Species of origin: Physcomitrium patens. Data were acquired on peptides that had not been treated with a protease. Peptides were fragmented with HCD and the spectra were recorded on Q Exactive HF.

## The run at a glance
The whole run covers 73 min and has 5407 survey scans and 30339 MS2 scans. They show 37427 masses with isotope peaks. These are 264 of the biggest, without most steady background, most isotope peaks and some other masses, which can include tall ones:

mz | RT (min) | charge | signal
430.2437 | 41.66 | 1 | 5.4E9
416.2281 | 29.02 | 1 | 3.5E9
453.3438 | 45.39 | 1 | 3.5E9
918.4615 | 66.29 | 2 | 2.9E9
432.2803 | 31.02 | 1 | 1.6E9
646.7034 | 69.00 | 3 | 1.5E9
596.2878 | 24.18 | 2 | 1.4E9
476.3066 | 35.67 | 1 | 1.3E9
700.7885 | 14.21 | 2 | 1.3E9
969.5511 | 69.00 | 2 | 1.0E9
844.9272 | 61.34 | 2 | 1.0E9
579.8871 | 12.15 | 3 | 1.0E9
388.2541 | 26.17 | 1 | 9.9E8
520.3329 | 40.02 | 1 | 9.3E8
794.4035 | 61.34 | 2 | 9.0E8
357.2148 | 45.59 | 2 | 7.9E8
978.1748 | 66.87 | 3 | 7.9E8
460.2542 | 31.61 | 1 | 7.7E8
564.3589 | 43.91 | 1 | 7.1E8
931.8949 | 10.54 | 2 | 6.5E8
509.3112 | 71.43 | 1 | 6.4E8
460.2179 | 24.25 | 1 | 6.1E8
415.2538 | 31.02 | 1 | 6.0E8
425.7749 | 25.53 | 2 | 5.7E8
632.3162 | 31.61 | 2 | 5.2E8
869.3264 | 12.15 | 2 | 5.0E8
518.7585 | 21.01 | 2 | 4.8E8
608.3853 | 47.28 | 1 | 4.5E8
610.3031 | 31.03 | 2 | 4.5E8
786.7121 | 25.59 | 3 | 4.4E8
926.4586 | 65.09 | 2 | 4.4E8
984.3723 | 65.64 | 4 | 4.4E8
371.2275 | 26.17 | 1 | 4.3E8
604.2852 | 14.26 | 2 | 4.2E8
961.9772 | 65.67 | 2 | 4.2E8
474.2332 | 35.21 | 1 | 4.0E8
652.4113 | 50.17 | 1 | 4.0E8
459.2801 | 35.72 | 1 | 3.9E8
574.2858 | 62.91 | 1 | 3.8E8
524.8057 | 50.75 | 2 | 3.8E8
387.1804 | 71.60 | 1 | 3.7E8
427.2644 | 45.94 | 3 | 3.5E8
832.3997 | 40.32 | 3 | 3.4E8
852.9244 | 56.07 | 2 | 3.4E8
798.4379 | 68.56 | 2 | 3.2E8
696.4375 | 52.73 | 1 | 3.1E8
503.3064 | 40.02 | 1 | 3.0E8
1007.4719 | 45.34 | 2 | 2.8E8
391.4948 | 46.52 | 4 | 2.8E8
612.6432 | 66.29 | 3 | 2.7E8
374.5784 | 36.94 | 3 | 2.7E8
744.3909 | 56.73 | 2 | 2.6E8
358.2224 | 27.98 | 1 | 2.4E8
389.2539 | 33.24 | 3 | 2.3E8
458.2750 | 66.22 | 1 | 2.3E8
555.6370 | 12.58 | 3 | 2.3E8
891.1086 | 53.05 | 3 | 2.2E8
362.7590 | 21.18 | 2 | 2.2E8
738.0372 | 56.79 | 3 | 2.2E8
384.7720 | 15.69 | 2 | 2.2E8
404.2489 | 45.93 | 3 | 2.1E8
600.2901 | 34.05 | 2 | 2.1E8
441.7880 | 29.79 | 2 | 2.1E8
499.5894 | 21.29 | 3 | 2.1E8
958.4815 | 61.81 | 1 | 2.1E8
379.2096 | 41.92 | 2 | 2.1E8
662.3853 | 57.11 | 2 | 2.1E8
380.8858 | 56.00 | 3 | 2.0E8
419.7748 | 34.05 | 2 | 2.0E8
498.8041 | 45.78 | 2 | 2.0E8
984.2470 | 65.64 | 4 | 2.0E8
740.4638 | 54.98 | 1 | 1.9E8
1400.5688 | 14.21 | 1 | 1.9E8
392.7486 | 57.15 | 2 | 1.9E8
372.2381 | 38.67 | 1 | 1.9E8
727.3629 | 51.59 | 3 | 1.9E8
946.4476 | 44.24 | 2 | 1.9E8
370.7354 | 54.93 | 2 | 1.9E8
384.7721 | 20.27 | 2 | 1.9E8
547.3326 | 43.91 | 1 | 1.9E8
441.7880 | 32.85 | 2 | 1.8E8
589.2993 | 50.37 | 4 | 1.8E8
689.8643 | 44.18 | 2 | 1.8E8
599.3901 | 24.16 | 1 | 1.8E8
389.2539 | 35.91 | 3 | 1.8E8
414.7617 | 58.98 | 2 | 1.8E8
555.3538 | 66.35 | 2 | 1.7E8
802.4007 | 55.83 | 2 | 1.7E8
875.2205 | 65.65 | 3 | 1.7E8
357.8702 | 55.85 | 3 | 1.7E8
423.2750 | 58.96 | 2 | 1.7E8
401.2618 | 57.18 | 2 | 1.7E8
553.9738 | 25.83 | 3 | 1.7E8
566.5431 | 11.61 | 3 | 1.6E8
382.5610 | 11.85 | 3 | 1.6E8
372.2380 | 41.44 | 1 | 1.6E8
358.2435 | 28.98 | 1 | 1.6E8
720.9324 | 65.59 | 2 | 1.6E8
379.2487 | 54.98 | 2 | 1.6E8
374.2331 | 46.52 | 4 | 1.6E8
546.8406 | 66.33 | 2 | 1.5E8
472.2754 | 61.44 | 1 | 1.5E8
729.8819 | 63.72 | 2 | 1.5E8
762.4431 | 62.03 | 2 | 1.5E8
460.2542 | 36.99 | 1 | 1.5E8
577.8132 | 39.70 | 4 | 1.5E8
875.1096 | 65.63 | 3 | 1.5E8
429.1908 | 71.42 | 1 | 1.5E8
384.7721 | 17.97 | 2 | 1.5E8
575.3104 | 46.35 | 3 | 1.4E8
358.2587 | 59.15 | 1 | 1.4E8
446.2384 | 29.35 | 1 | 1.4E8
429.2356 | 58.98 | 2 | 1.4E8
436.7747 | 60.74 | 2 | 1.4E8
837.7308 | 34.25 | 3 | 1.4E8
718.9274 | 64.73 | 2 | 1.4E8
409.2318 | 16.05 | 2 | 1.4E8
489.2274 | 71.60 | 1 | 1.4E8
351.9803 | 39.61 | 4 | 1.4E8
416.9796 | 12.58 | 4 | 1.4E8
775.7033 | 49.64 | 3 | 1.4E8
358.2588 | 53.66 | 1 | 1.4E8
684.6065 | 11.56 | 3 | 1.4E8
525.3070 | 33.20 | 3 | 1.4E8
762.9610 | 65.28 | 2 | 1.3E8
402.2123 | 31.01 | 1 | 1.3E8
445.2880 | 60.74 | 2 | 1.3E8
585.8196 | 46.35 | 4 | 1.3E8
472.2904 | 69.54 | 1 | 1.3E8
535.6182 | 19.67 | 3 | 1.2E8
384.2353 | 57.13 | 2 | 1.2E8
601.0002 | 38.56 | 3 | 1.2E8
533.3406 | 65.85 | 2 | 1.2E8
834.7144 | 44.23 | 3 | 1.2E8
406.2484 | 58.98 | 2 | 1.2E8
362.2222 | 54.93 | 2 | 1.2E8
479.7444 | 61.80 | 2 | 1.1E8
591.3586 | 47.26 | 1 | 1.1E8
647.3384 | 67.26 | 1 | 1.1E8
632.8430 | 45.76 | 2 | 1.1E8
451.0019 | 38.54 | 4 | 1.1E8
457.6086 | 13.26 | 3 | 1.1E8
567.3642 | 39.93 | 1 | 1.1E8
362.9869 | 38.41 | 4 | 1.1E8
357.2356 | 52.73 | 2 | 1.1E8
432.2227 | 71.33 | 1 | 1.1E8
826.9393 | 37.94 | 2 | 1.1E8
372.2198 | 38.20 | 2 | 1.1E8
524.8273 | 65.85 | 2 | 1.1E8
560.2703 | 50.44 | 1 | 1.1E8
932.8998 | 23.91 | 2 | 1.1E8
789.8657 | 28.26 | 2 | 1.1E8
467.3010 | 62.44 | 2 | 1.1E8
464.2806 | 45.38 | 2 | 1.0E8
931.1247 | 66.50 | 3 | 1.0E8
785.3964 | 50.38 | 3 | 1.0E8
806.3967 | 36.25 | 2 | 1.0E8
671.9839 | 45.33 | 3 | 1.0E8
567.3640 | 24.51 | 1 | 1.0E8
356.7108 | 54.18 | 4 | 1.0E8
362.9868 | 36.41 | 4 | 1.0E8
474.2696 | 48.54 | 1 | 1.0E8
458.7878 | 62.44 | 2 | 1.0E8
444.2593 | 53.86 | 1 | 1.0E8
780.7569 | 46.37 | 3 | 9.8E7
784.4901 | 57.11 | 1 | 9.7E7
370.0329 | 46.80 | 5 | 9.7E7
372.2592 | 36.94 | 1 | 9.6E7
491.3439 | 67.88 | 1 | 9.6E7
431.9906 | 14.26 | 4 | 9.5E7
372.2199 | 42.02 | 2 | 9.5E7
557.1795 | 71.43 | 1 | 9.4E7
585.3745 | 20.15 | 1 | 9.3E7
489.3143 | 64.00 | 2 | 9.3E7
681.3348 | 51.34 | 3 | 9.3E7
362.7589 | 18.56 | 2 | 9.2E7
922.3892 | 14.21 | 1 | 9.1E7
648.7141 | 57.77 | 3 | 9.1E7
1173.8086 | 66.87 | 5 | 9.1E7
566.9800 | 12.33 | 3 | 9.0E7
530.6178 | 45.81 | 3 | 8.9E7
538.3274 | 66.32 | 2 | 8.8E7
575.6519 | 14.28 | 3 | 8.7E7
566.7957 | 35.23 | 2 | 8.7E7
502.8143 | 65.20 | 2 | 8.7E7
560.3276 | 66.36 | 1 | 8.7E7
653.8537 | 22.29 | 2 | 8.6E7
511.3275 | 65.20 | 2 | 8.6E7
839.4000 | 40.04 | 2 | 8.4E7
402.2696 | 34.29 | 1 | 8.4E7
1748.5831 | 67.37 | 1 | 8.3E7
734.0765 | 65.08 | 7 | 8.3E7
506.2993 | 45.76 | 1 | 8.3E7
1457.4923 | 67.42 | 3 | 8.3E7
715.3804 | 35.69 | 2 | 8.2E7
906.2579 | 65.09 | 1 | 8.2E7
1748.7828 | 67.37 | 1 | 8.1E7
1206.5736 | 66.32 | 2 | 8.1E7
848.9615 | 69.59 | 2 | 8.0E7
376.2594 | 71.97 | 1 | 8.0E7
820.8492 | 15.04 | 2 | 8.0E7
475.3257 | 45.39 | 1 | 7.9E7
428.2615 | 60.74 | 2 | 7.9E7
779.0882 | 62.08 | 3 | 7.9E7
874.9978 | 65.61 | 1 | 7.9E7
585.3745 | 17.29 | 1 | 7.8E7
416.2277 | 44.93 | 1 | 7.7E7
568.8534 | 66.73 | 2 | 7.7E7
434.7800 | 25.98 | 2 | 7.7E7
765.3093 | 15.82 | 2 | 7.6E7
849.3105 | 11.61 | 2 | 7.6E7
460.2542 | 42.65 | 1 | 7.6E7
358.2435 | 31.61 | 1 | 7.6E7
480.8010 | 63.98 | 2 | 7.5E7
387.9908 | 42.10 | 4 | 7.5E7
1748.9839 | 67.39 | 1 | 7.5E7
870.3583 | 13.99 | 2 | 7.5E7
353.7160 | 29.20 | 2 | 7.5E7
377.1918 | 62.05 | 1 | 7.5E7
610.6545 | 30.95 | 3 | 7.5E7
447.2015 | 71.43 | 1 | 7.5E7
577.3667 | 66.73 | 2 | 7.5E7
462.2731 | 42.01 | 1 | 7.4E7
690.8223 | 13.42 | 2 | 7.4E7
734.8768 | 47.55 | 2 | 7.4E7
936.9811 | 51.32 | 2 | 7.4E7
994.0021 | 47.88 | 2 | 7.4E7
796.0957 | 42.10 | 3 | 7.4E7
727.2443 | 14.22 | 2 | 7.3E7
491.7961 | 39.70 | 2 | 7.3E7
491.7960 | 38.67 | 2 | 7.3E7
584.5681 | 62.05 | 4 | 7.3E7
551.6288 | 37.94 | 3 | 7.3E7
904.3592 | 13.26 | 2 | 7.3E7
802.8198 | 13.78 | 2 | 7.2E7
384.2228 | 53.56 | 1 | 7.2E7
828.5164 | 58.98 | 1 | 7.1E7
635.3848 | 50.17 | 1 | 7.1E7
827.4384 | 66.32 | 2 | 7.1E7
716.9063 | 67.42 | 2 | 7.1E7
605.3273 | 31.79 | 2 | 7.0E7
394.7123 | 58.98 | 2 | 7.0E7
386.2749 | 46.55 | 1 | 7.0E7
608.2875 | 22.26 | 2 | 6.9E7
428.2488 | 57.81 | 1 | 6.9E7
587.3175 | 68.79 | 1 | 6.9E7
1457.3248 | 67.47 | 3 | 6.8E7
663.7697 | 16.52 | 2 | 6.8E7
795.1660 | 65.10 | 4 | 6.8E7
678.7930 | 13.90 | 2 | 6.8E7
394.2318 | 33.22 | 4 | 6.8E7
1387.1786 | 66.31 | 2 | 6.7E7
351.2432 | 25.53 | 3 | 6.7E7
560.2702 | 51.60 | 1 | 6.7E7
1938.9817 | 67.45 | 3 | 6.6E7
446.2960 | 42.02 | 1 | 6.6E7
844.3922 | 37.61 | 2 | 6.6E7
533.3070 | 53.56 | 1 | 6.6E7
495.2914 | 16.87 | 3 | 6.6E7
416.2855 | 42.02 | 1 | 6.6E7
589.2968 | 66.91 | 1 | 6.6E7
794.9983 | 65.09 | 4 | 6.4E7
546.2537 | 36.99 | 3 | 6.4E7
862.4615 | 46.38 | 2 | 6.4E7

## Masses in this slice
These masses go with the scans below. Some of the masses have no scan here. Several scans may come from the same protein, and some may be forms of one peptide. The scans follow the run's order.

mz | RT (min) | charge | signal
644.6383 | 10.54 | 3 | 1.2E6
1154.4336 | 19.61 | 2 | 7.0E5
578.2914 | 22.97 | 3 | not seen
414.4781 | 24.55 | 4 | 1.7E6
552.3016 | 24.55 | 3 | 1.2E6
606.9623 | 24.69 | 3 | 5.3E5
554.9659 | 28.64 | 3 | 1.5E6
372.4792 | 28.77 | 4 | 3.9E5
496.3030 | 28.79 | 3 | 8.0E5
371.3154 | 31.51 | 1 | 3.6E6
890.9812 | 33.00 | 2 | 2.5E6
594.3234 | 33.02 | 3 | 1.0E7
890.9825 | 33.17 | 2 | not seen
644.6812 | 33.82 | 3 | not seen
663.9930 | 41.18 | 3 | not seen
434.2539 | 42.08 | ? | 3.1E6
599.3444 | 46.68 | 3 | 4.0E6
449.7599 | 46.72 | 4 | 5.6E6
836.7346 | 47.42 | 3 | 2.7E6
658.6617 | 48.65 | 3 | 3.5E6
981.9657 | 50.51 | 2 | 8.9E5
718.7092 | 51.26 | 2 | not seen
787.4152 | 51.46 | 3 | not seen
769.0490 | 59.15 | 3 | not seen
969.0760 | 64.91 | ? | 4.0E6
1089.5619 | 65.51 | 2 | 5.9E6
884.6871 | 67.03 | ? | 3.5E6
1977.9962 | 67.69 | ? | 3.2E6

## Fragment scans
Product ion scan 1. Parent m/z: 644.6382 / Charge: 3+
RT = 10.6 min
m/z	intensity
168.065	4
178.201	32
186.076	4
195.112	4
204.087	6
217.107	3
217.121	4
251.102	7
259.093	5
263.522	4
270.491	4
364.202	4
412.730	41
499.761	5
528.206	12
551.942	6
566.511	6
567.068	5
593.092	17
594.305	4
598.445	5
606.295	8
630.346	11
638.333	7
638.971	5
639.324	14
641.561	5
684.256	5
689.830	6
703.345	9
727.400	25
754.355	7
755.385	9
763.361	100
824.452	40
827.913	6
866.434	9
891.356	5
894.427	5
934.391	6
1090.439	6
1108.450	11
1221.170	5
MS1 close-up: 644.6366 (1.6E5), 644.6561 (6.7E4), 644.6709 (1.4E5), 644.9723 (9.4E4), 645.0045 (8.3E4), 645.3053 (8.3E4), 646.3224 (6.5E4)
Sequence: DYKPSGGGGDSSPPPKKEE (probable, 90%)
Protein: Acetyltransferase component of pyruvate dehydrogenase complex (LOC112286355, A0A2K1K3I3)
Explained peaks:
195.112: internal PP
251.102: a2
259.093: y2-H2O
364.202: y6²⁺
412.730: y7²⁺
499.761: y9²⁺
551.942: y17³⁺
606.295: y18³⁺
630.346: y5
727.400: y6
754.355: y16-H2O²⁺
763.361: y16²⁺
824.452: y7
934.391: b10
1090.439: b12-H2O
1108.450: b12

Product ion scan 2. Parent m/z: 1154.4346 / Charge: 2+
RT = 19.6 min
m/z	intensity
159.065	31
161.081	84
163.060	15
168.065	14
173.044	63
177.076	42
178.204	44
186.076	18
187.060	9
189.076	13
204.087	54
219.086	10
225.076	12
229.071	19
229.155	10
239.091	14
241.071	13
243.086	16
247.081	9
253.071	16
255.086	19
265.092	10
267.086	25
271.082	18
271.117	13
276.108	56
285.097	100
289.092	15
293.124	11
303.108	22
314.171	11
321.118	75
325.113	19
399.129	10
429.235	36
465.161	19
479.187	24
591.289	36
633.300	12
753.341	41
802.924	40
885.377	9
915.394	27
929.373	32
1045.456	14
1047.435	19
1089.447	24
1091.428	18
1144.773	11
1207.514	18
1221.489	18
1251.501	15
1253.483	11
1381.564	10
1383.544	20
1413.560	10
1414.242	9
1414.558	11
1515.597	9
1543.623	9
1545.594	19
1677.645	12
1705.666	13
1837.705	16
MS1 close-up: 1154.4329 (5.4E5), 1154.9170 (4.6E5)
Sequence: unassigned

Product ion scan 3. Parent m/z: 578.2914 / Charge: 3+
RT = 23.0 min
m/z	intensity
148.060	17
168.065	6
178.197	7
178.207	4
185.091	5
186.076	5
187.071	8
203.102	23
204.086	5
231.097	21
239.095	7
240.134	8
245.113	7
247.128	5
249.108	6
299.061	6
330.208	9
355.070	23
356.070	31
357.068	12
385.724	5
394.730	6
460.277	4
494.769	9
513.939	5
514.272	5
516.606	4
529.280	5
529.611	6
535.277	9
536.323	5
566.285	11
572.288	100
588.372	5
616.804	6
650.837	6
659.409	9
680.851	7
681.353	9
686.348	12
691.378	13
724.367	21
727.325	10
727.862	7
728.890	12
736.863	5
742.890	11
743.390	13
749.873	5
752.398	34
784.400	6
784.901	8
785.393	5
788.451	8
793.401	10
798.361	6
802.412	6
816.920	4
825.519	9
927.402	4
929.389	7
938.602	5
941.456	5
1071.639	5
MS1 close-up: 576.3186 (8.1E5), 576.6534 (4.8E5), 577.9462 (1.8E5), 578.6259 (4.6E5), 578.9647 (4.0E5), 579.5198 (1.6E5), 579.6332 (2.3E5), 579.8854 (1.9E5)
Sequence: EGVSKEDAEEAKKALE (confident, 99%)
Protein: 50S ribosomal protein L12, chloroplastic (LOC112277471, A0A2K1IDF3)
Explained peaks:
148.060: y1
187.071: b2
330.208: y6²⁺
385.724: y7-H2O²⁺
394.730: y7²⁺
460.277: y4
494.769: y9²⁺
535.277: y15³⁺
572.288: prec-H2O³⁺
588.372: y5
616.804: y11²⁺
659.409: y6
680.851: y12²⁺
681.353: y12²⁺ 13C
724.367: y13²⁺
727.325: b7-H2O
727.862: b14-H2O²⁺
736.863: b14²⁺
784.400: b15-H2O²⁺
784.901: b15-H2O²⁺ 13C
788.451: y7
793.401: b15²⁺
798.361: b8-H2O
802.412: y15²⁺
927.402: b9-H2O

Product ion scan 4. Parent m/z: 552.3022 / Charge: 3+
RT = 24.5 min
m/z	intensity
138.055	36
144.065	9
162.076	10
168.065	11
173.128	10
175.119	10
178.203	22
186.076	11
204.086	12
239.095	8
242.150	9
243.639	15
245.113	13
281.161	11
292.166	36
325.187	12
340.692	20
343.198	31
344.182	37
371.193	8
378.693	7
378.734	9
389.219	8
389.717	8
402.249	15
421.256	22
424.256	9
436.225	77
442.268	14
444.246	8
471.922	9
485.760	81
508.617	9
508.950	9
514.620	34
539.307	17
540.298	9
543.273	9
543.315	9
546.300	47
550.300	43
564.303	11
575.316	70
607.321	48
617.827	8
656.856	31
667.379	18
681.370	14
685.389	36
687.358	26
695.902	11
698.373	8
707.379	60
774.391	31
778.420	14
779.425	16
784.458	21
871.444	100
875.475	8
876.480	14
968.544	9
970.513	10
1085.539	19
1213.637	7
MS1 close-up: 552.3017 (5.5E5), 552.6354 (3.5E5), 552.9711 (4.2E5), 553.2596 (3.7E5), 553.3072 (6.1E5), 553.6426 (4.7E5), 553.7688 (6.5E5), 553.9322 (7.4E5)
Sequence: [Acetyl]-AKTVKDVPSHEFVR (confident, 99%)
Protein: 40S ribosomal protein S19 (LOC112294075, A9SNK0)
Explained peaks:
175.119: y1
242.150: b2
325.187: b3-H2O
343.198: b3
344.182: y5²⁺
378.693: y6-H2O²⁺
421.256: y3
424.256: b4-H2O
436.225: y7²⁺
442.268: b4
444.246: internal TVKD
471.922: y12³⁺
485.760: y8²⁺
514.620: y13³⁺
543.273: y9²⁺
546.300: prec-H2O³⁺
550.300: y4
607.321: y10²⁺
617.827: b11²⁺
656.856: y11²⁺
667.379: b6-H2O
685.389: b6
687.358: y5
698.373: y12-H2O²⁺
707.379: y12²⁺
774.391: y6
784.458: b7
871.444: y7
968.544: b9
970.513: y8
1085.539: y9
1213.637: y10

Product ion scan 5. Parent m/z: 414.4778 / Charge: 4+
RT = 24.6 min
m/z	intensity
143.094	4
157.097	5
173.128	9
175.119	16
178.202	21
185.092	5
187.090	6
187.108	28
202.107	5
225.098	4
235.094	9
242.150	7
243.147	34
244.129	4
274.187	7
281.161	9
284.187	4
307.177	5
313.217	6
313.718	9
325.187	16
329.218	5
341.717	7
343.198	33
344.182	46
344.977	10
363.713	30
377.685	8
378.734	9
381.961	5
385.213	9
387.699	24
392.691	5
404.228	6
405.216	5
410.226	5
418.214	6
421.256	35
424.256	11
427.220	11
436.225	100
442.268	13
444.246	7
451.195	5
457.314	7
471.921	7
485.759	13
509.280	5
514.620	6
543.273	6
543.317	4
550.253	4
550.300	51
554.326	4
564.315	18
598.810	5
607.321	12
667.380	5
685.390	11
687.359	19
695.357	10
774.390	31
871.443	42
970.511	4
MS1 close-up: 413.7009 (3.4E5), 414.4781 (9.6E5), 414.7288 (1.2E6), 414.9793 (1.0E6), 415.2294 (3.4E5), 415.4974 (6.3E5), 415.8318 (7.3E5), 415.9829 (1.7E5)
The same neutral mass as scan 4, at another charge and at about the same time. Shared peaks include scan 4's y7, y7²⁺, y8, y8²⁺, y9²⁺, y10²⁺, y12³⁺ and y13³⁺.
Sequence: [Acetyl]-AKTVKDVPSHEFVR (confident, 99%)
Protein: 40S ribosomal protein S19 (LOC112294075, A9SNK0)
Explained peaks:
157.097: internal PS-CO
175.119: y1
185.092: internal PS
225.098: internal SH
242.150: b2
244.129: internal KD
274.187: y2
325.187: b3-H2O
329.218: internal KTV
343.198: b3
344.182: y5²⁺
387.699: y6²⁺
404.228: y3-NH3
405.216: y10³⁺
410.226: prec-NH3⁴⁺
421.256: y3
424.256: b4-H2O
427.220: y7-H2O²⁺
436.225: y7²⁺
442.268: b4
444.246: internal TVKD
451.195: internal PSHE
457.314: internal KTVK
471.921: y12³⁺
485.759: y8²⁺
514.620: y13³⁺
543.273: y9²⁺
550.300: y4
598.810: y10-NH3²⁺
607.321: y10²⁺
667.380: b6-H2O
685.390: b6
687.359: y5
774.390: y6
871.443: y7
970.511: y8

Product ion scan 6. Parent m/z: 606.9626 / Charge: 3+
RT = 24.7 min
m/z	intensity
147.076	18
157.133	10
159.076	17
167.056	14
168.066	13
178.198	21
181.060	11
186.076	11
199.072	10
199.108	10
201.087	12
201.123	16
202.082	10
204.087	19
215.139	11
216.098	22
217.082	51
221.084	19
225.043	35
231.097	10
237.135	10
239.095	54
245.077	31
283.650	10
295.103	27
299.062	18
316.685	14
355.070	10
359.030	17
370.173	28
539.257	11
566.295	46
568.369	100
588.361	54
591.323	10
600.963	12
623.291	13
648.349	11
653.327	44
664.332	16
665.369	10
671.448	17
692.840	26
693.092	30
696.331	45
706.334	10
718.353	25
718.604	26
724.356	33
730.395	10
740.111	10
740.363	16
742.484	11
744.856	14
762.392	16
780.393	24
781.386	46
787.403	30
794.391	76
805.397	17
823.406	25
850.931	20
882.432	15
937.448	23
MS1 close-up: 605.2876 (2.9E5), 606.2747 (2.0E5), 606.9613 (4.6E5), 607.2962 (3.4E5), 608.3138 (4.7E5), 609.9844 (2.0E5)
Sequence: TNGNHVTVNTGASPVHVD (confident, 99%)
Protein: Uncharacterized protein (LOC112295868, A0A2K1L1T5)
Explained peaks:
199.072: b2-NH3
216.098: b2
283.650: y5²⁺
370.173: y3
539.257: b11-H2O²⁺
566.295: y5
600.963: prec-H2O³⁺
623.291: b6
653.327: y6
706.334: b7-H2O
724.356: y7
781.386: y8
805.397: b8-H2O
823.406: b8
882.432: y9
937.448: b9

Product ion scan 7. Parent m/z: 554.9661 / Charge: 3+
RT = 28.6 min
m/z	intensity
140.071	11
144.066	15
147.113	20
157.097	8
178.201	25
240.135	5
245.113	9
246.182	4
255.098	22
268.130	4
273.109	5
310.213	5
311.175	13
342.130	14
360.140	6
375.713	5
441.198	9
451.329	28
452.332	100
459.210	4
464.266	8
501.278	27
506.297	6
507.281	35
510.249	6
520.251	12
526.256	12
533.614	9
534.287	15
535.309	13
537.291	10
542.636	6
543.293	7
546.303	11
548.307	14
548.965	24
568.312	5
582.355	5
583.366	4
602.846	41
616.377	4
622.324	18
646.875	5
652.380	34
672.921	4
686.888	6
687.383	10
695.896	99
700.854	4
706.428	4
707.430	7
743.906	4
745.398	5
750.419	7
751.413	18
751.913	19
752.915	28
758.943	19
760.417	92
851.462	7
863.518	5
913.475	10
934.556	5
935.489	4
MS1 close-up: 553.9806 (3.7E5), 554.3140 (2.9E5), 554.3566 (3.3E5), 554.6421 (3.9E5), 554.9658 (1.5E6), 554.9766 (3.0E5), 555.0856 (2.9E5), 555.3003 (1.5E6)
Sequence: [Acetyl]-TESVLRGQKGMTSVK (confident, 99%)
Protein: NADH dehydrogenase [ubiquinone] 1 alpha subcomplex subunit 13 (LOC112282542, A9S1D8)
Explained peaks:
144.066: b1
147.113: y1
245.113: a2
246.182: y2
255.098: b2-H2O
273.109: b2
342.130: b3-H2O
360.140: b3
375.713: y7²⁺
441.198: b4-H2O
459.210: b4
464.266: y13³⁺
507.281: y14³⁺
546.303: y10²⁺
548.965: prec-H2O³⁺
602.846: y11²⁺
622.324: y6
652.380: y12²⁺
686.888: y13-H2O²⁺
687.383: y13-NH3²⁺
695.896: y13²⁺
750.419: y7
751.413: y14-H2O²⁺
751.913: y14-H2O²⁺ 13C
760.417: y14²⁺
913.475: b8

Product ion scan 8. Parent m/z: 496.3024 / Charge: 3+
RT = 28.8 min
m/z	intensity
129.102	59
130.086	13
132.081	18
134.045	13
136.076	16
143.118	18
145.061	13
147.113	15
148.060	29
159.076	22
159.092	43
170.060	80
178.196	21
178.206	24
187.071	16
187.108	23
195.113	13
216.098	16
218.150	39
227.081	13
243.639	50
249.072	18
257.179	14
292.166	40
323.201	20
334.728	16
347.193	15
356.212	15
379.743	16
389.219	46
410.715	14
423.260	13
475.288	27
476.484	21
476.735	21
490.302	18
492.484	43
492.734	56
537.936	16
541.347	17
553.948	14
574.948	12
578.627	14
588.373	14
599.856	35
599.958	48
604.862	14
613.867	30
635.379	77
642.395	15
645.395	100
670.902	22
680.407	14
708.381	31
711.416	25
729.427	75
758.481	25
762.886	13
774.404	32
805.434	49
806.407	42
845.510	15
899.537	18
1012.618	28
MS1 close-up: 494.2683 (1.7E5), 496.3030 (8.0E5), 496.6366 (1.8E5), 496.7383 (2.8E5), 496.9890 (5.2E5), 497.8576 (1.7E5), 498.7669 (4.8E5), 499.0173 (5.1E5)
Sequence: AVRTLTSLGLKEAK (confident, 99%)
Protein: 50S ribosomal protein L12, chloroplastic (LOC112277471, A0A2K1IDF3)
Explained peaks:
129.102: y1-H2O
130.086: y1-NH3
143.118: a2
147.113: y1
218.150: y2
323.201: y6²⁺
347.193: y3
356.212: b7-H2O²⁺
379.743: y7²⁺
423.260: y8²⁺
475.288: y4
490.302: prec-H2O³⁺
541.347: b5
588.373: y5
635.379: b12²⁺
642.395: b6
645.395: y6
670.902: b13²⁺
711.416: b7-H2O
729.427: b7
758.481: y7
845.510: y8
899.537: b9
1012.618: b10

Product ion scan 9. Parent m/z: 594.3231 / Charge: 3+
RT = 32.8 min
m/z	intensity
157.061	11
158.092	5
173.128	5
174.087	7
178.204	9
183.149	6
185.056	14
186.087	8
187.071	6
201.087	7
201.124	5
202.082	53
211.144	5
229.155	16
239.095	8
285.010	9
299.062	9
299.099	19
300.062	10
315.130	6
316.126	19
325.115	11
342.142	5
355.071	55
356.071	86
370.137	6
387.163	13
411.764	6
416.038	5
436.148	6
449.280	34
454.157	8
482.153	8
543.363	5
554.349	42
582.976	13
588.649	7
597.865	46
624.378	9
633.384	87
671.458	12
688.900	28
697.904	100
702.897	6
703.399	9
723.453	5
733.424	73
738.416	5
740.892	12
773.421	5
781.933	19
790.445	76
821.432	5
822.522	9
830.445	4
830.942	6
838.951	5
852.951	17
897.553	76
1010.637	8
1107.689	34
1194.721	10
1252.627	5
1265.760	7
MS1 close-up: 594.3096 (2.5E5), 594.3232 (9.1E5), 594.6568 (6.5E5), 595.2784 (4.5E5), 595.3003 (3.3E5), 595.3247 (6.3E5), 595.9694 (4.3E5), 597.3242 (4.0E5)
Sequence: SNNAEASPLPEKRVLVG (confident, 99%)
Protein: Carbohydrate kinase PfkB domain-containing protein (LOC112293517, A0A7I4B7S4)
Explained peaks:
158.092: internal NA-CO
174.087: a2
183.149: internal PL-CO
185.056: b2-NH3
186.087: internal NA
201.087: internal AE
202.082: b2
211.144: internal PL
299.099: b3-NH3
315.130: internal NAE
316.126: b3
370.137: b4-NH3
387.163: b4
449.280: y8²⁺
543.363: y5
554.349: y10²⁺
588.649: prec-NH3³⁺
597.865: y11²⁺
624.378: y12-H2O²⁺
633.384: y12²⁺
671.458: y6
688.900: y13-H2O²⁺
697.904: y13²⁺
723.453: internal PEKRVL
733.424: y14²⁺
781.933: y15-NH3²⁺
790.445: y15²⁺
838.951: y16-NH3²⁺
897.553: y8
1010.637: y9
1107.689: y10
1194.721: y11
1265.760: y12

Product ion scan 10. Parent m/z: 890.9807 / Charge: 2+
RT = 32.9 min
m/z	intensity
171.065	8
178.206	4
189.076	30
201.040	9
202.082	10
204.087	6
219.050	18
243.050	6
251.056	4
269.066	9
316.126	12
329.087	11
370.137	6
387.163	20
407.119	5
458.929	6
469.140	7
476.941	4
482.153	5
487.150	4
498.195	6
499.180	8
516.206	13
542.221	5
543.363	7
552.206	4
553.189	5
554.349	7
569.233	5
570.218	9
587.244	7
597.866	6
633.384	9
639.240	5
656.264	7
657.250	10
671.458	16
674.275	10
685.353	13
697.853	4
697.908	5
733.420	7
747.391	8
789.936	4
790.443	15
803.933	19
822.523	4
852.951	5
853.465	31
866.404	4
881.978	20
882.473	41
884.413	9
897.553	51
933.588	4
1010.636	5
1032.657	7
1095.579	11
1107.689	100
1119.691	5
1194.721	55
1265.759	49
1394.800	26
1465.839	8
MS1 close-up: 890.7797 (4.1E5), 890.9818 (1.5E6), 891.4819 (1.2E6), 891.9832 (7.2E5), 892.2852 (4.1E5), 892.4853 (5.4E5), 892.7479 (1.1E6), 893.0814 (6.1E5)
Same neutral mass as scan 9, in a different charge state and at about the same time. Shared peaks include that scan's y10²⁺, y11, y11²⁺, y12, y12²⁺, y13²⁺, y14²⁺ and y15²⁺.
Sequence: SNNAEASPLPEKRVLVG (confident, 99%)
Protein: Carbohydrate kinase PfkB domain-containing protein (LOC112293517, A0A7I4B7S4)
Explained peaks:
202.082: b2
316.126: b3
370.137: b4-NH3
387.163: b4
498.195: b5-H2O
499.180: b5-NH3
516.206: b5
543.363: y5
554.349: y10²⁺
569.233: b6-H2O
570.218: b6-NH3
587.244: b6
597.866: y11²⁺
633.384: y12²⁺
656.264: b7-H2O
657.250: b7-NH3
671.458: y6
674.275: b7
697.853: b13²⁺
697.908: y13²⁺
733.420: y14²⁺
747.391: b14²⁺
790.443: y15²⁺
803.933: b15²⁺
853.465: b16²⁺
866.404: b9-H2O
881.978: prec-H2O²⁺
882.473: prec-NH3²⁺
884.413: b9
897.553: y8
1010.636: y9
1107.689: y10
1194.721: y11
1265.759: y12
1394.800: y13
1465.839: y14

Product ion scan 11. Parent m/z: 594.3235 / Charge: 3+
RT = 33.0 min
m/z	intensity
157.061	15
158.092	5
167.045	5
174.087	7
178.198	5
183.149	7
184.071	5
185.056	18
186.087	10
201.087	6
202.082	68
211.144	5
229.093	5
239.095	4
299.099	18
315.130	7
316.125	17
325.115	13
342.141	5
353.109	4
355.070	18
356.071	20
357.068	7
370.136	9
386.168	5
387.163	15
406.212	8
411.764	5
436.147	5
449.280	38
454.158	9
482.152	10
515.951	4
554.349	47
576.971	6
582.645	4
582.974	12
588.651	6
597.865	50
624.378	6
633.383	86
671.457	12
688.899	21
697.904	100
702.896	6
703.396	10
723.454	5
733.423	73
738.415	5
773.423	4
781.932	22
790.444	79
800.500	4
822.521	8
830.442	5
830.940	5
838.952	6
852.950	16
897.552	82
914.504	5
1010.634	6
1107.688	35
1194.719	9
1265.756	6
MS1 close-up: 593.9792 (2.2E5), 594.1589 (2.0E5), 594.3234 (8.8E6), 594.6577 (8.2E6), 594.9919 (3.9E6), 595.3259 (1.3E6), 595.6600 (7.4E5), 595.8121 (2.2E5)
The same precursor as scan 9 and at about the same time. Recurring here: that scan's y10²⁺, y11, y11²⁺, y12, y12²⁺, y13²⁺, y14²⁺ and y15²⁺.
Sequence: SNNAEASPLPEKRVLVG (confident, 99%)
Protein: Carbohydrate kinase PfkB domain-containing protein (LOC112293517, A0A7I4B7S4)
Explained peaks:
158.092: internal NA-CO
174.087: a2
183.149: internal PL-CO
184.071: b2-H2O
185.056: b2-NH3
186.087: internal NA
201.087: internal AE
202.082: b2
211.144: internal PL
229.093: internal NN
299.099: b3-NH3
315.130: internal NAE
316.125: b3
370.136: b4-NH3
386.168: internal NAEA
387.163: b4
449.280: y8²⁺
554.349: y10²⁺
588.651: prec-NH3³⁺
597.865: y11²⁺
624.378: y12-H2O²⁺
633.383: y12²⁺
671.457: y6
688.899: y13-H2O²⁺
697.904: y13²⁺
723.454: internal PEKRVL
733.423: y14²⁺
781.932: y15-NH3²⁺
790.444: y15²⁺
800.500: y7
838.952: y16-NH3²⁺
897.552: y8
1010.634: y9
1107.688: y10
1194.719: y11
1265.756: y12

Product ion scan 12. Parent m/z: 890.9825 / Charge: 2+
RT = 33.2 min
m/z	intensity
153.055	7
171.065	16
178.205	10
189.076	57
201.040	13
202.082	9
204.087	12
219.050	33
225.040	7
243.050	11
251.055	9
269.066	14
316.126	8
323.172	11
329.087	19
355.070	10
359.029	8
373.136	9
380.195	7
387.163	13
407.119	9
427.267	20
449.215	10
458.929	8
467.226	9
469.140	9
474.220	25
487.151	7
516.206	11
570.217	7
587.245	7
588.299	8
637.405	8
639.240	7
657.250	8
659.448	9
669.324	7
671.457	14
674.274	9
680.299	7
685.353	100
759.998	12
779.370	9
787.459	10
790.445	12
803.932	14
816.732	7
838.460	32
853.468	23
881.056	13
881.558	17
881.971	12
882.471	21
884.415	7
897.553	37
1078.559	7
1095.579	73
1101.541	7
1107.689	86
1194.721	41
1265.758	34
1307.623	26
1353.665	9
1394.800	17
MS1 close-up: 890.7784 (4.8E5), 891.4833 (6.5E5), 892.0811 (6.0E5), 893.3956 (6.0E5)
The same neutral mass as scan 11, at another charge and at about the same time. Shared peaks include scan 11's b3, b4, y6, y8, y10, y11, y12 and y15²⁺.
Sequence: SNNAEASPLPEKRVLVG (confident, 99%)
Protein: Carbohydrate kinase PfkB domain-containing protein (LOC112293517, A0A7I4B7S4)
Explained peaks:
202.082: b2
316.126: b3
387.163: b4
516.206: b5
570.217: b6-NH3
587.245: b6
657.250: b7-NH3
671.457: y6
674.274: b7
790.445: y15²⁺
803.932: b15²⁺
838.460: y16-H2O²⁺
853.468: b16²⁺
881.971: prec-H2O²⁺
882.471: prec-NH3²⁺
884.415: b9
897.553: y8
1107.689: y10
1194.721: y11
1265.758: y12
1394.800: y13

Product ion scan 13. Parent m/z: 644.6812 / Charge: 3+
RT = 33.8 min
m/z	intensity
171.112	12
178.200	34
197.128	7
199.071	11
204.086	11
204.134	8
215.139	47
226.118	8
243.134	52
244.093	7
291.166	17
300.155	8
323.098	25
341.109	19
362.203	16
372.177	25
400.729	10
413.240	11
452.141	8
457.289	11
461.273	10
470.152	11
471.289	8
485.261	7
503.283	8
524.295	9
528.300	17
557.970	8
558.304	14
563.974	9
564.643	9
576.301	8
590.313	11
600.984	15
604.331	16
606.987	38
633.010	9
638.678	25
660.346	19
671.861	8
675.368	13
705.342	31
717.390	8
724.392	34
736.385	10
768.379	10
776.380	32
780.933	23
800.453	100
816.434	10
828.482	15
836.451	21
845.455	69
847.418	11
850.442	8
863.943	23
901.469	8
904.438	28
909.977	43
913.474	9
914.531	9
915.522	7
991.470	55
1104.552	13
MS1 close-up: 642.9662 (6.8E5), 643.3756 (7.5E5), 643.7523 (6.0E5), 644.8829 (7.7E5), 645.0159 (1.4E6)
Sequence: IEELKSKISGAADEVASGK (confident, 99%)
Protein: Cyanobacterial aminoacyl-tRNA synthetase CAAD domain-containing protein (LOC112273657, A0A2K1IU30)
Explained peaks:
171.112: internal VA
204.134: y2
215.139: a2
243.134: b2
291.166: y3
300.155: internal EVA
362.203: y4
372.177: b3
461.273: y5
471.289: b8²⁺
485.261: b4
563.974: y17³⁺
590.313: y6
606.987: y18³⁺
638.678: prec-H2O³⁺
660.346: y14²⁺
671.861: b13²⁺
705.342: y7
724.392: y15²⁺
736.385: b14²⁺
776.380: y8
780.933: y16²⁺
828.482: b7
836.451: y17-H2O²⁺
845.455: y17²⁺
847.418: y9
901.469: y18-NH3²⁺
904.438: y10
909.977: y18²⁺
991.470: y11
1104.552: y12

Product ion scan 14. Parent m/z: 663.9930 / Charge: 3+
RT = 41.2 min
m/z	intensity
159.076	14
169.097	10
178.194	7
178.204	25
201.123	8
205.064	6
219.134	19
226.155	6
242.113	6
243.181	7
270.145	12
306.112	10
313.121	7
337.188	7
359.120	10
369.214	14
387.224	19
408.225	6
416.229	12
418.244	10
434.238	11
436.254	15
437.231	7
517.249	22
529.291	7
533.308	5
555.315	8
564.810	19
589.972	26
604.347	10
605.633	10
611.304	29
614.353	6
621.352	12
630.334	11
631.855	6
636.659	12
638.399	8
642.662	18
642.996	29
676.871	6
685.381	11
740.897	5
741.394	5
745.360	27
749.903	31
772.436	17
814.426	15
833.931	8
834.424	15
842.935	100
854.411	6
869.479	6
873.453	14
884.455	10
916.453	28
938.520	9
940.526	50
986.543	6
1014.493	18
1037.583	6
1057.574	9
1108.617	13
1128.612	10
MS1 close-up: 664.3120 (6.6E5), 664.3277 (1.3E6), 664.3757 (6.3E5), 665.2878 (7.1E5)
Sequence: SAM[Oxidation]GEEQIAALKDIGGRNN (confident, 99%)
Protein: Eukaryotic translation initiation factor 5A (LOC112290626, A9T3D3)
Explained peaks:
159.076: b2
205.064: internal M[Oxidation]G
242.113: b3-CH4SO
306.112: b3
437.231: y8²⁺
517.249: y5
529.291: y10²⁺
564.810: y11²⁺
611.304: y17³⁺
621.352: y12²⁺
630.334: y6
642.662: prec-CH4SO³⁺
642.996: prec-CH4SO³⁺ 13C
676.871: y13-NH3²⁺
685.381: y13²⁺
740.897: y14-H2O²⁺
741.394: y14-NH3²⁺
745.360: y7
749.903: y14²⁺
814.426: y15²⁺
833.931: y16-H2O²⁺
834.424: y16-NH3²⁺
842.935: y16²⁺
873.453: y8
884.455: y17-CH4SO²⁺
916.453: y17²⁺
986.543: y9
1057.574: y10
1128.612: y11

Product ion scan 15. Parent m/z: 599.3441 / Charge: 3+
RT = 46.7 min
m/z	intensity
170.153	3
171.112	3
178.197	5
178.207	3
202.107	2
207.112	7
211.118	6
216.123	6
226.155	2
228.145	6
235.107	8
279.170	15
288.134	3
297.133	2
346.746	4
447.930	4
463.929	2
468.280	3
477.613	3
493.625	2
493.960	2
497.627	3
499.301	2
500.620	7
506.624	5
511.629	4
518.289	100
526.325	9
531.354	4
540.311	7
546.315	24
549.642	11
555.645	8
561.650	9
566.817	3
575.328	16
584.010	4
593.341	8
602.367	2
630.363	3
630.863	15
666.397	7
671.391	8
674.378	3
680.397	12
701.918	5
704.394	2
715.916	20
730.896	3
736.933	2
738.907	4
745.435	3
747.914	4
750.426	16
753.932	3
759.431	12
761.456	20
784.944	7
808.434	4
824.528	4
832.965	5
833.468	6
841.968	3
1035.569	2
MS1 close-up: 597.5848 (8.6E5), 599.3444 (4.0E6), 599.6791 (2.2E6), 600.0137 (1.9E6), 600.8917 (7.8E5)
Sequence: ARPGLPTRADPKVASFL (confident, 99%)
Protein: Carbohydrate kinase PfkB domain-containing protein (LOC112293517, A0A7I4B7S4)
Explained peaks:
171.112: internal GL
207.112: internal SF-CO
211.118: b2-NH3
226.155: internal PK
228.145: b2
235.107: internal SF
279.170: y2
518.289: b10²⁺
566.817: b11²⁺
575.328: b6-NH3
593.341: prec-H2O³⁺
630.363: internal PKVASF
630.863: b12²⁺
671.391: b13-H2O²⁺
680.397: b13²⁺
715.916: b14²⁺
750.426: b15-H2O²⁺
759.431: b15²⁺
761.456: y7
784.944: y15²⁺
832.965: b16²⁺
833.468: b16²⁺ 13C
1035.569: b10

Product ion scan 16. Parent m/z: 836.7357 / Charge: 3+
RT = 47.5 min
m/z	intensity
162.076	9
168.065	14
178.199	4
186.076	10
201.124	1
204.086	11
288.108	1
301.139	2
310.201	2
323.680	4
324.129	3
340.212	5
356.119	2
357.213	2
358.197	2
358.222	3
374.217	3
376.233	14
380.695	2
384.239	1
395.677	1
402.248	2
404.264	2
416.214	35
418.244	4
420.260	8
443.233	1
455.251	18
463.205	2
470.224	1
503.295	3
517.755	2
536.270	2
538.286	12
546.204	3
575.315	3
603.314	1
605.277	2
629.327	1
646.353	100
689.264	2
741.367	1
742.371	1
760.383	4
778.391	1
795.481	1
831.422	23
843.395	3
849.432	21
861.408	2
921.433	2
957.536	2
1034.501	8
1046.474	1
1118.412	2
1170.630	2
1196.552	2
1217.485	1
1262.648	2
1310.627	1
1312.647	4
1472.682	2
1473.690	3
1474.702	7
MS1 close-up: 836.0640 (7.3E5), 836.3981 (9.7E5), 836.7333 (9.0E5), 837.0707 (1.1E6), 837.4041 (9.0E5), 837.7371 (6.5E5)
Sequence: unknown

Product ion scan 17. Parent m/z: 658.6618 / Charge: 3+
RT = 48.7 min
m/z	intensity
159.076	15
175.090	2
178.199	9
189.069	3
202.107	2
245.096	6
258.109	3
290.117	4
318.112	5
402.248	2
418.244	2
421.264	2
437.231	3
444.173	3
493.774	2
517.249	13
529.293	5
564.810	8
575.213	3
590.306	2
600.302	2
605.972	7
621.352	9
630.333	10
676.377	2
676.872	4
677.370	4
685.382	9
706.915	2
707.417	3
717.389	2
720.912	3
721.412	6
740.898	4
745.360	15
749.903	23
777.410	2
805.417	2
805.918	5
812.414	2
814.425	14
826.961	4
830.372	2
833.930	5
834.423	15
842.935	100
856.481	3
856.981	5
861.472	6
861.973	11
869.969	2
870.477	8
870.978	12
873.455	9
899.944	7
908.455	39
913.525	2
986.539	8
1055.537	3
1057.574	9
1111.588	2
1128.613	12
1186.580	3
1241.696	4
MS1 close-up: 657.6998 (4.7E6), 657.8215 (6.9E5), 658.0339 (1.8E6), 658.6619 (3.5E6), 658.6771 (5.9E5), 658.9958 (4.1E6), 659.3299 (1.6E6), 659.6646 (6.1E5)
Against scan 14, this peptide measures about 15.99 Da lighter. Shared peaks include that scan's y10²⁺, y11, y11²⁺, y12²⁺, y13²⁺, y14²⁺, y15²⁺ and y16²⁺. Shifted by that mass, divided by the ion's charge: that scan's b3 to 290.117, y17²⁺ to 908.455, y17³⁺ to 605.972.
Sequence: SAMGEEQIAALKDIGGRNN (confident, 99%)
Protein: Eukaryotic translation initiation factor 5A (LOC112290626, A9T3D3)
Explained peaks:
159.076: b2
189.069: internal MG
202.107: y3²⁺
258.109: internal EQ
290.117: b3
318.112: internal MGE
437.231: y8²⁺
444.173: internal GEEQ
493.774: y9²⁺
517.249: y5
529.293: y10²⁺
564.810: y11²⁺
605.972: y17³⁺
621.352: y12²⁺
630.333: y6
676.377: y13-H2O²⁺
676.872: y13-NH3²⁺
677.370: y13-NH3²⁺ 13C
685.382: y13²⁺
740.898: y14-H2O²⁺
745.360: y7
749.903: y14²⁺
805.417: y15-H2O²⁺
805.918: y15-NH3²⁺
814.425: y15²⁺
833.930: y16-H2O²⁺
834.423: y16-NH3²⁺
842.935: y16²⁺
873.455: y8
899.944: y17-NH3²⁺
908.455: y17²⁺
986.539: y9
1057.574: y10
1111.588: y11-NH3
1128.613: y11
1241.696: y12

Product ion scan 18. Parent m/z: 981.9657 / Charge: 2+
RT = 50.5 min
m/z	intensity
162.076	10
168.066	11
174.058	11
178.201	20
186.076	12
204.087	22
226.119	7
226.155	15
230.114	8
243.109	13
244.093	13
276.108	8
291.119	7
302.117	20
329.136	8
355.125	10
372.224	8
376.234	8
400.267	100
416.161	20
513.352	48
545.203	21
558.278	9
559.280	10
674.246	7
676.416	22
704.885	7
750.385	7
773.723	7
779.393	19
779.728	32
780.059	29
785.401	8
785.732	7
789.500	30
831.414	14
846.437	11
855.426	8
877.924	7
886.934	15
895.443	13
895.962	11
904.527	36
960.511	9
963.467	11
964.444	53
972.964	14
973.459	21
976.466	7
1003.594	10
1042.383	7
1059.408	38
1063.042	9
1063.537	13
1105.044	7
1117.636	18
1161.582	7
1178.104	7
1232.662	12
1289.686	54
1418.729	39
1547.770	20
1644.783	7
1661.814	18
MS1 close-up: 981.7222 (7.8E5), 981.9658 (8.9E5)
Sequence: [Acetyl]-MQNEEGDNVDLYIPRK (confident, 99%)
Protein: 40S ribosomal protein S21 (LOC112281029, A0A2K1KM13)
Explained peaks:
174.058: b1
243.109: internal QN
244.093: internal NE
302.117: b2
400.267: y3
416.161: b3
513.352: y4
545.203: b4
674.246: b5
676.416: y5
789.500: y6
831.414: y14²⁺
886.934: y15-NH3²⁺
895.443: y15²⁺
904.527: y7
972.964: prec-H2O²⁺
973.459: prec-NH3²⁺
1003.594: y8
1042.383: b9-NH3
1059.408: b9
1117.636: y9
1232.662: y10
1289.686: y11
1418.729: y12
1547.770: y13
1644.783: y14-NH3
1661.814: y14

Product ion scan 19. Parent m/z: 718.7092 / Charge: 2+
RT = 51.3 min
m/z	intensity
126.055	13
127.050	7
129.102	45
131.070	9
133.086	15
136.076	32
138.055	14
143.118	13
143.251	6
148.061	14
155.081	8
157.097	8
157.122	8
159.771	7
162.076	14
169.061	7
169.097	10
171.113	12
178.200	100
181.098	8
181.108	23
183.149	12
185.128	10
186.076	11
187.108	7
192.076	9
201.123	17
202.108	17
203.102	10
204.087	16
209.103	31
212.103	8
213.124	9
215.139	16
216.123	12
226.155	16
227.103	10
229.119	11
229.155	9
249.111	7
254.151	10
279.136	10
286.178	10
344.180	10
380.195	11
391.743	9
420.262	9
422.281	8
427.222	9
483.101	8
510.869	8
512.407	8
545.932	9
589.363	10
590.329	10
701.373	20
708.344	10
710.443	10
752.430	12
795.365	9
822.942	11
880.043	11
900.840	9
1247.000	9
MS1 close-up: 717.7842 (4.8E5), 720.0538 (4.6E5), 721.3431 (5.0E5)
Sequence: unassigned

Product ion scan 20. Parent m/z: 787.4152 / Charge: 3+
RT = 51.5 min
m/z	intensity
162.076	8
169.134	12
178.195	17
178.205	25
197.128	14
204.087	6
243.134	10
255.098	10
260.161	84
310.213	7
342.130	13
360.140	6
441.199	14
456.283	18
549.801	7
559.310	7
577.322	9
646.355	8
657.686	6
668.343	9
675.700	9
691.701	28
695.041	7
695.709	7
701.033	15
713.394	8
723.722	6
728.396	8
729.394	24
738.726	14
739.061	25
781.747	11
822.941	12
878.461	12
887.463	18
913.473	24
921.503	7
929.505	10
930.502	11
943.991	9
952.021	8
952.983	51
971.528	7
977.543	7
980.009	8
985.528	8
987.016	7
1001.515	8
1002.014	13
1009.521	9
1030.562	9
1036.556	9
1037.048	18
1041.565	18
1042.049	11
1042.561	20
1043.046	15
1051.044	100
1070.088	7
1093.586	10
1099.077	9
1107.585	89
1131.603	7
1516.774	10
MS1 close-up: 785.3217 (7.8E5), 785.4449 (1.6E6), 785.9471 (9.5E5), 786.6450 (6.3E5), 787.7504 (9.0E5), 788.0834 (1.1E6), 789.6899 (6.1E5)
Sequence: [Acetyl]-TESVLRGQKGMTSVKEMPVLQ (confident, 99%)
Protein: NADH dehydrogenase [ubiquinone] 1 alpha subcomplex subunit 13 (LOC112282542, A9S1D8)
Explained peaks:
169.134: internal PV-CO
197.128: internal PV
243.134: y2-NH3
255.098: b2-H2O
260.161: y2
310.213: internal PVL
342.130: b3-H2O
360.140: b3
441.199: b4-H2O
456.283: y4
549.801: b10²⁺
728.396: b6
781.747: prec-NH3³⁺
822.941: b15²⁺
878.461: b16-H2O²⁺
887.463: b16²⁺
913.473: b8
952.983: b17²⁺
1001.515: b18²⁺
1002.014: b18²⁺ 13C
1030.562: y9
1041.565: b9
1042.049: b19-H2O²⁺
1042.561: b9 13C
1051.044: b19²⁺
1099.077: b20-NH3²⁺
1107.585: b20²⁺
1131.603: y10
1516.774: b14

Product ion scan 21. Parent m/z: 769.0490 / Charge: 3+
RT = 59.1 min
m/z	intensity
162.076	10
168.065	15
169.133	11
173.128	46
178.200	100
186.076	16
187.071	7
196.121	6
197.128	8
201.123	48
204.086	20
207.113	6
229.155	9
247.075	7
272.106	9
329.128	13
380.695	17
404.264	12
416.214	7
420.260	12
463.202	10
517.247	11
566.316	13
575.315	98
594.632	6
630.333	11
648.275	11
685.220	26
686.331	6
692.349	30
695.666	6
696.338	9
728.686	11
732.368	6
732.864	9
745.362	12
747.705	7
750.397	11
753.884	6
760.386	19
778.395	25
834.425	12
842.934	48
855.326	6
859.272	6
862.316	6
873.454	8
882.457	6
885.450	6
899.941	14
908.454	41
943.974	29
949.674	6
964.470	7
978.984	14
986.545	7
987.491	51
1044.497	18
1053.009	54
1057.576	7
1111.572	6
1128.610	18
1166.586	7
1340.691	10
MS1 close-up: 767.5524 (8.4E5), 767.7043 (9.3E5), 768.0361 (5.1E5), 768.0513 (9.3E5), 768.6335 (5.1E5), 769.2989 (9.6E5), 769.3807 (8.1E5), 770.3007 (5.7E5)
Against scan 17, this peptide measures about 331.16 Da heavier. The peaks in common include that scan's y6, y7, y8, y9, y10, y11, y16²⁺ and y17²⁺.
Sequence: TVMSAMGEEQIAALKDIGGRNN (confident, 99%)
Protein: Eukaryotic translation initiation factor 5A (LOC112290626, A9T3D3)
Explained peaks:
173.128: a2
187.071: internal GE
201.123: b2
517.247: y5
630.333: y6
745.362: y7
834.425: y16-NH3²⁺
842.934: y16²⁺
873.454: y8
899.941: y17-NH3²⁺
908.454: y17²⁺
943.974: y18²⁺
978.984: y19-NH3²⁺
986.545: y9
987.491: y19²⁺
1044.497: y20-NH3²⁺
1053.009: y20²⁺
1057.576: y10
1128.610: y11

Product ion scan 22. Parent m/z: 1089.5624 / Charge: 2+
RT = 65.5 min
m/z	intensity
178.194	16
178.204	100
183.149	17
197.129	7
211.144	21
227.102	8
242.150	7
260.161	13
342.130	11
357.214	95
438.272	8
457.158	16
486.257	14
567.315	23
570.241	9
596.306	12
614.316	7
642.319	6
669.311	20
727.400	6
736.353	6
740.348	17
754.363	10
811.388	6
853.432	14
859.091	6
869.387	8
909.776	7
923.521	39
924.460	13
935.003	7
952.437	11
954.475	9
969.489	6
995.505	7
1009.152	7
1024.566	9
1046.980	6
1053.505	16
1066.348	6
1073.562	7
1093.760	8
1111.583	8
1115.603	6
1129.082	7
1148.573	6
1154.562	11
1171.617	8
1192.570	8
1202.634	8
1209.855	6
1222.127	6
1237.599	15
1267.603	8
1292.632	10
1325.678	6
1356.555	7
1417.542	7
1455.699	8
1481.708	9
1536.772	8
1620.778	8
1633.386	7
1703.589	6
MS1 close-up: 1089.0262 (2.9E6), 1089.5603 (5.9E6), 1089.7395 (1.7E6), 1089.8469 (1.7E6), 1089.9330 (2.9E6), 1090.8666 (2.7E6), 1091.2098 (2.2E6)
Sequence: ALPEDDLVAETTPVIQEPLQ (confident, 99%)
Protein: CBM20 domain-containing protein (LOC112283652, A0A2K1KGR6)
Explained peaks:
242.150: y2-H2O
260.161: y2
342.130: internal PED
357.214: y3
438.272: internal PVIQ
457.158: internal PEDD
486.257: y4
567.315: internal PVIQE
570.241: internal PEDDL
596.306: y5-H2O
614.316: y5
669.311: internal PEDDLV
727.400: y6
736.353: b7-H2O
754.363: b7
853.432: b8
923.521: y8
924.460: b9
1024.566: y9
1053.505: b10
1154.562: b11
1237.599: b12-H2O

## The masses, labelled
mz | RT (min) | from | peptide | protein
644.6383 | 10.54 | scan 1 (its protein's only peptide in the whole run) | DYKPSGGGGDSSPPPKKEE | Acetyltransferase component of pyruvate dehydrogenase complex (A0A2K1K3I3) (rests on one peptide)
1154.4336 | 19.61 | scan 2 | unassigned | -
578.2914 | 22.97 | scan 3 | EGVSKEDAEEAKKALE | 50S ribosomal protein L12, chloroplastic (A0A2K1IDF3)
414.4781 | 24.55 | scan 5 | [Acetyl]-AKTVKDVPSHEFVR | 40S ribosomal protein S19 (A9SNK0)
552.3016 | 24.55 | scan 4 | [Acetyl]-AKTVKDVPSHEFVR | 40S ribosomal protein S19 (A9SNK0)
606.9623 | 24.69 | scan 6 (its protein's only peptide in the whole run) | TNGNHVTVNTGASPVHVD | Uncharacterized protein (A0A2K1L1T5) (rests on one peptide)
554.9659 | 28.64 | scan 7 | [Acetyl]-TESVLRGQKGMTSVK | NADH dehydrogenase [ubiquinone] 1 alpha subcomplex subunit 13 (A9S1D8)
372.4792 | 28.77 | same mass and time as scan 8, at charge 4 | AVRTLTSLGLKEAK | 50S ribosomal protein L12, chloroplastic (A0A2K1IDF3)
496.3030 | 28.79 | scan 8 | AVRTLTSLGLKEAK | 50S ribosomal protein L12, chloroplastic (A0A2K1IDF3)
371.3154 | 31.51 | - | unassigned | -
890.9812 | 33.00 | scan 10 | SNNAEASPLPEKRVLVG | Carbohydrate kinase PfkB domain-containing protein (A0A7I4B7S4)
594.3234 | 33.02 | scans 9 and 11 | SNNAEASPLPEKRVLVG | Carbohydrate kinase PfkB domain-containing protein (A0A7I4B7S4)
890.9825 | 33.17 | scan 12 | SNNAEASPLPEKRVLVG | Carbohydrate kinase PfkB domain-containing protein (A0A7I4B7S4)
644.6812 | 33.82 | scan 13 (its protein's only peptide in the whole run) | IEELKSKISGAADEVASGK | Cyanobacterial aminoacyl-tRNA synthetase CAAD domain-containing protein (A0A2K1IU30) (rests on one peptide)
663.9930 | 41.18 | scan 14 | SAM[Oxidation]GEEQIAALKDIGGRNN | Eukaryotic translation initiation factor 5A (A9T3D3)
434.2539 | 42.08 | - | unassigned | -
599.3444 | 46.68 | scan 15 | ARPGLPTRADPKVASFL | Carbohydrate kinase PfkB domain-containing protein (A0A7I4B7S4)
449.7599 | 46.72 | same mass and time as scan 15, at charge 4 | ARPGLPTRADPKVASFL | Carbohydrate kinase PfkB domain-containing protein (A0A7I4B7S4)
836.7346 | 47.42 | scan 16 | unassigned | -
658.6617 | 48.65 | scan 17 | SAMGEEQIAALKDIGGRNN | Eukaryotic translation initiation factor 5A (A9T3D3)
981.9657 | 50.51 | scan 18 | [Acetyl]-MQNEEGDNVDLYIPRK | 40S ribosomal protein S21 (A0A2K1KM13)
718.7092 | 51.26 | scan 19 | unassigned | -
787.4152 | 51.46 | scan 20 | [Acetyl]-TESVLRGQKGMTSVKEMPVLQ | NADH dehydrogenase [ubiquinone] 1 alpha subcomplex subunit 13 (A9S1D8)
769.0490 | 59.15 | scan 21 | TVMSAMGEEQIAALKDIGGRNN | Eukaryotic translation initiation factor 5A (A9T3D3)
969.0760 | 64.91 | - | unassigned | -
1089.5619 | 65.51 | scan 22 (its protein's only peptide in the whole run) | ALPEDDLVAETTPVIQEPLQ | CBM20 domain-containing protein (A0A2K1KGR6) (rests on one peptide)
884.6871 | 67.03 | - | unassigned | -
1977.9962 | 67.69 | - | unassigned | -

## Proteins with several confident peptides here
- Scans 3 and 8: 2 peptides of 50S ribosomal protein L12, chloroplastic (LOC112277471, A0A2K1IDF3). These scans cover residues 141-154 and 166-181 of its 190 residues.
- Scans 7 and 20: 2 peptides of NADH dehydrogenase [ubiquinone] 1 alpha subcomplex subunit 13 (LOC112282542, A9S1D8). These scans cover residues 2-22 of its 142 residues.
- Scans 9, 10, 11, 12 and 15: 2 peptides of Carbohydrate kinase PfkB domain-containing protein (LOC112293517, A0A7I4B7S4). These scans cover residues 167-183 and 524-540 of its 540 residues.
- Scans 14, 17 and 21: 2 peptides of Eukaryotic translation initiation factor 5A (LOC112290626, A9T3D3). These scans cover residues 140-161 of its 161 residues.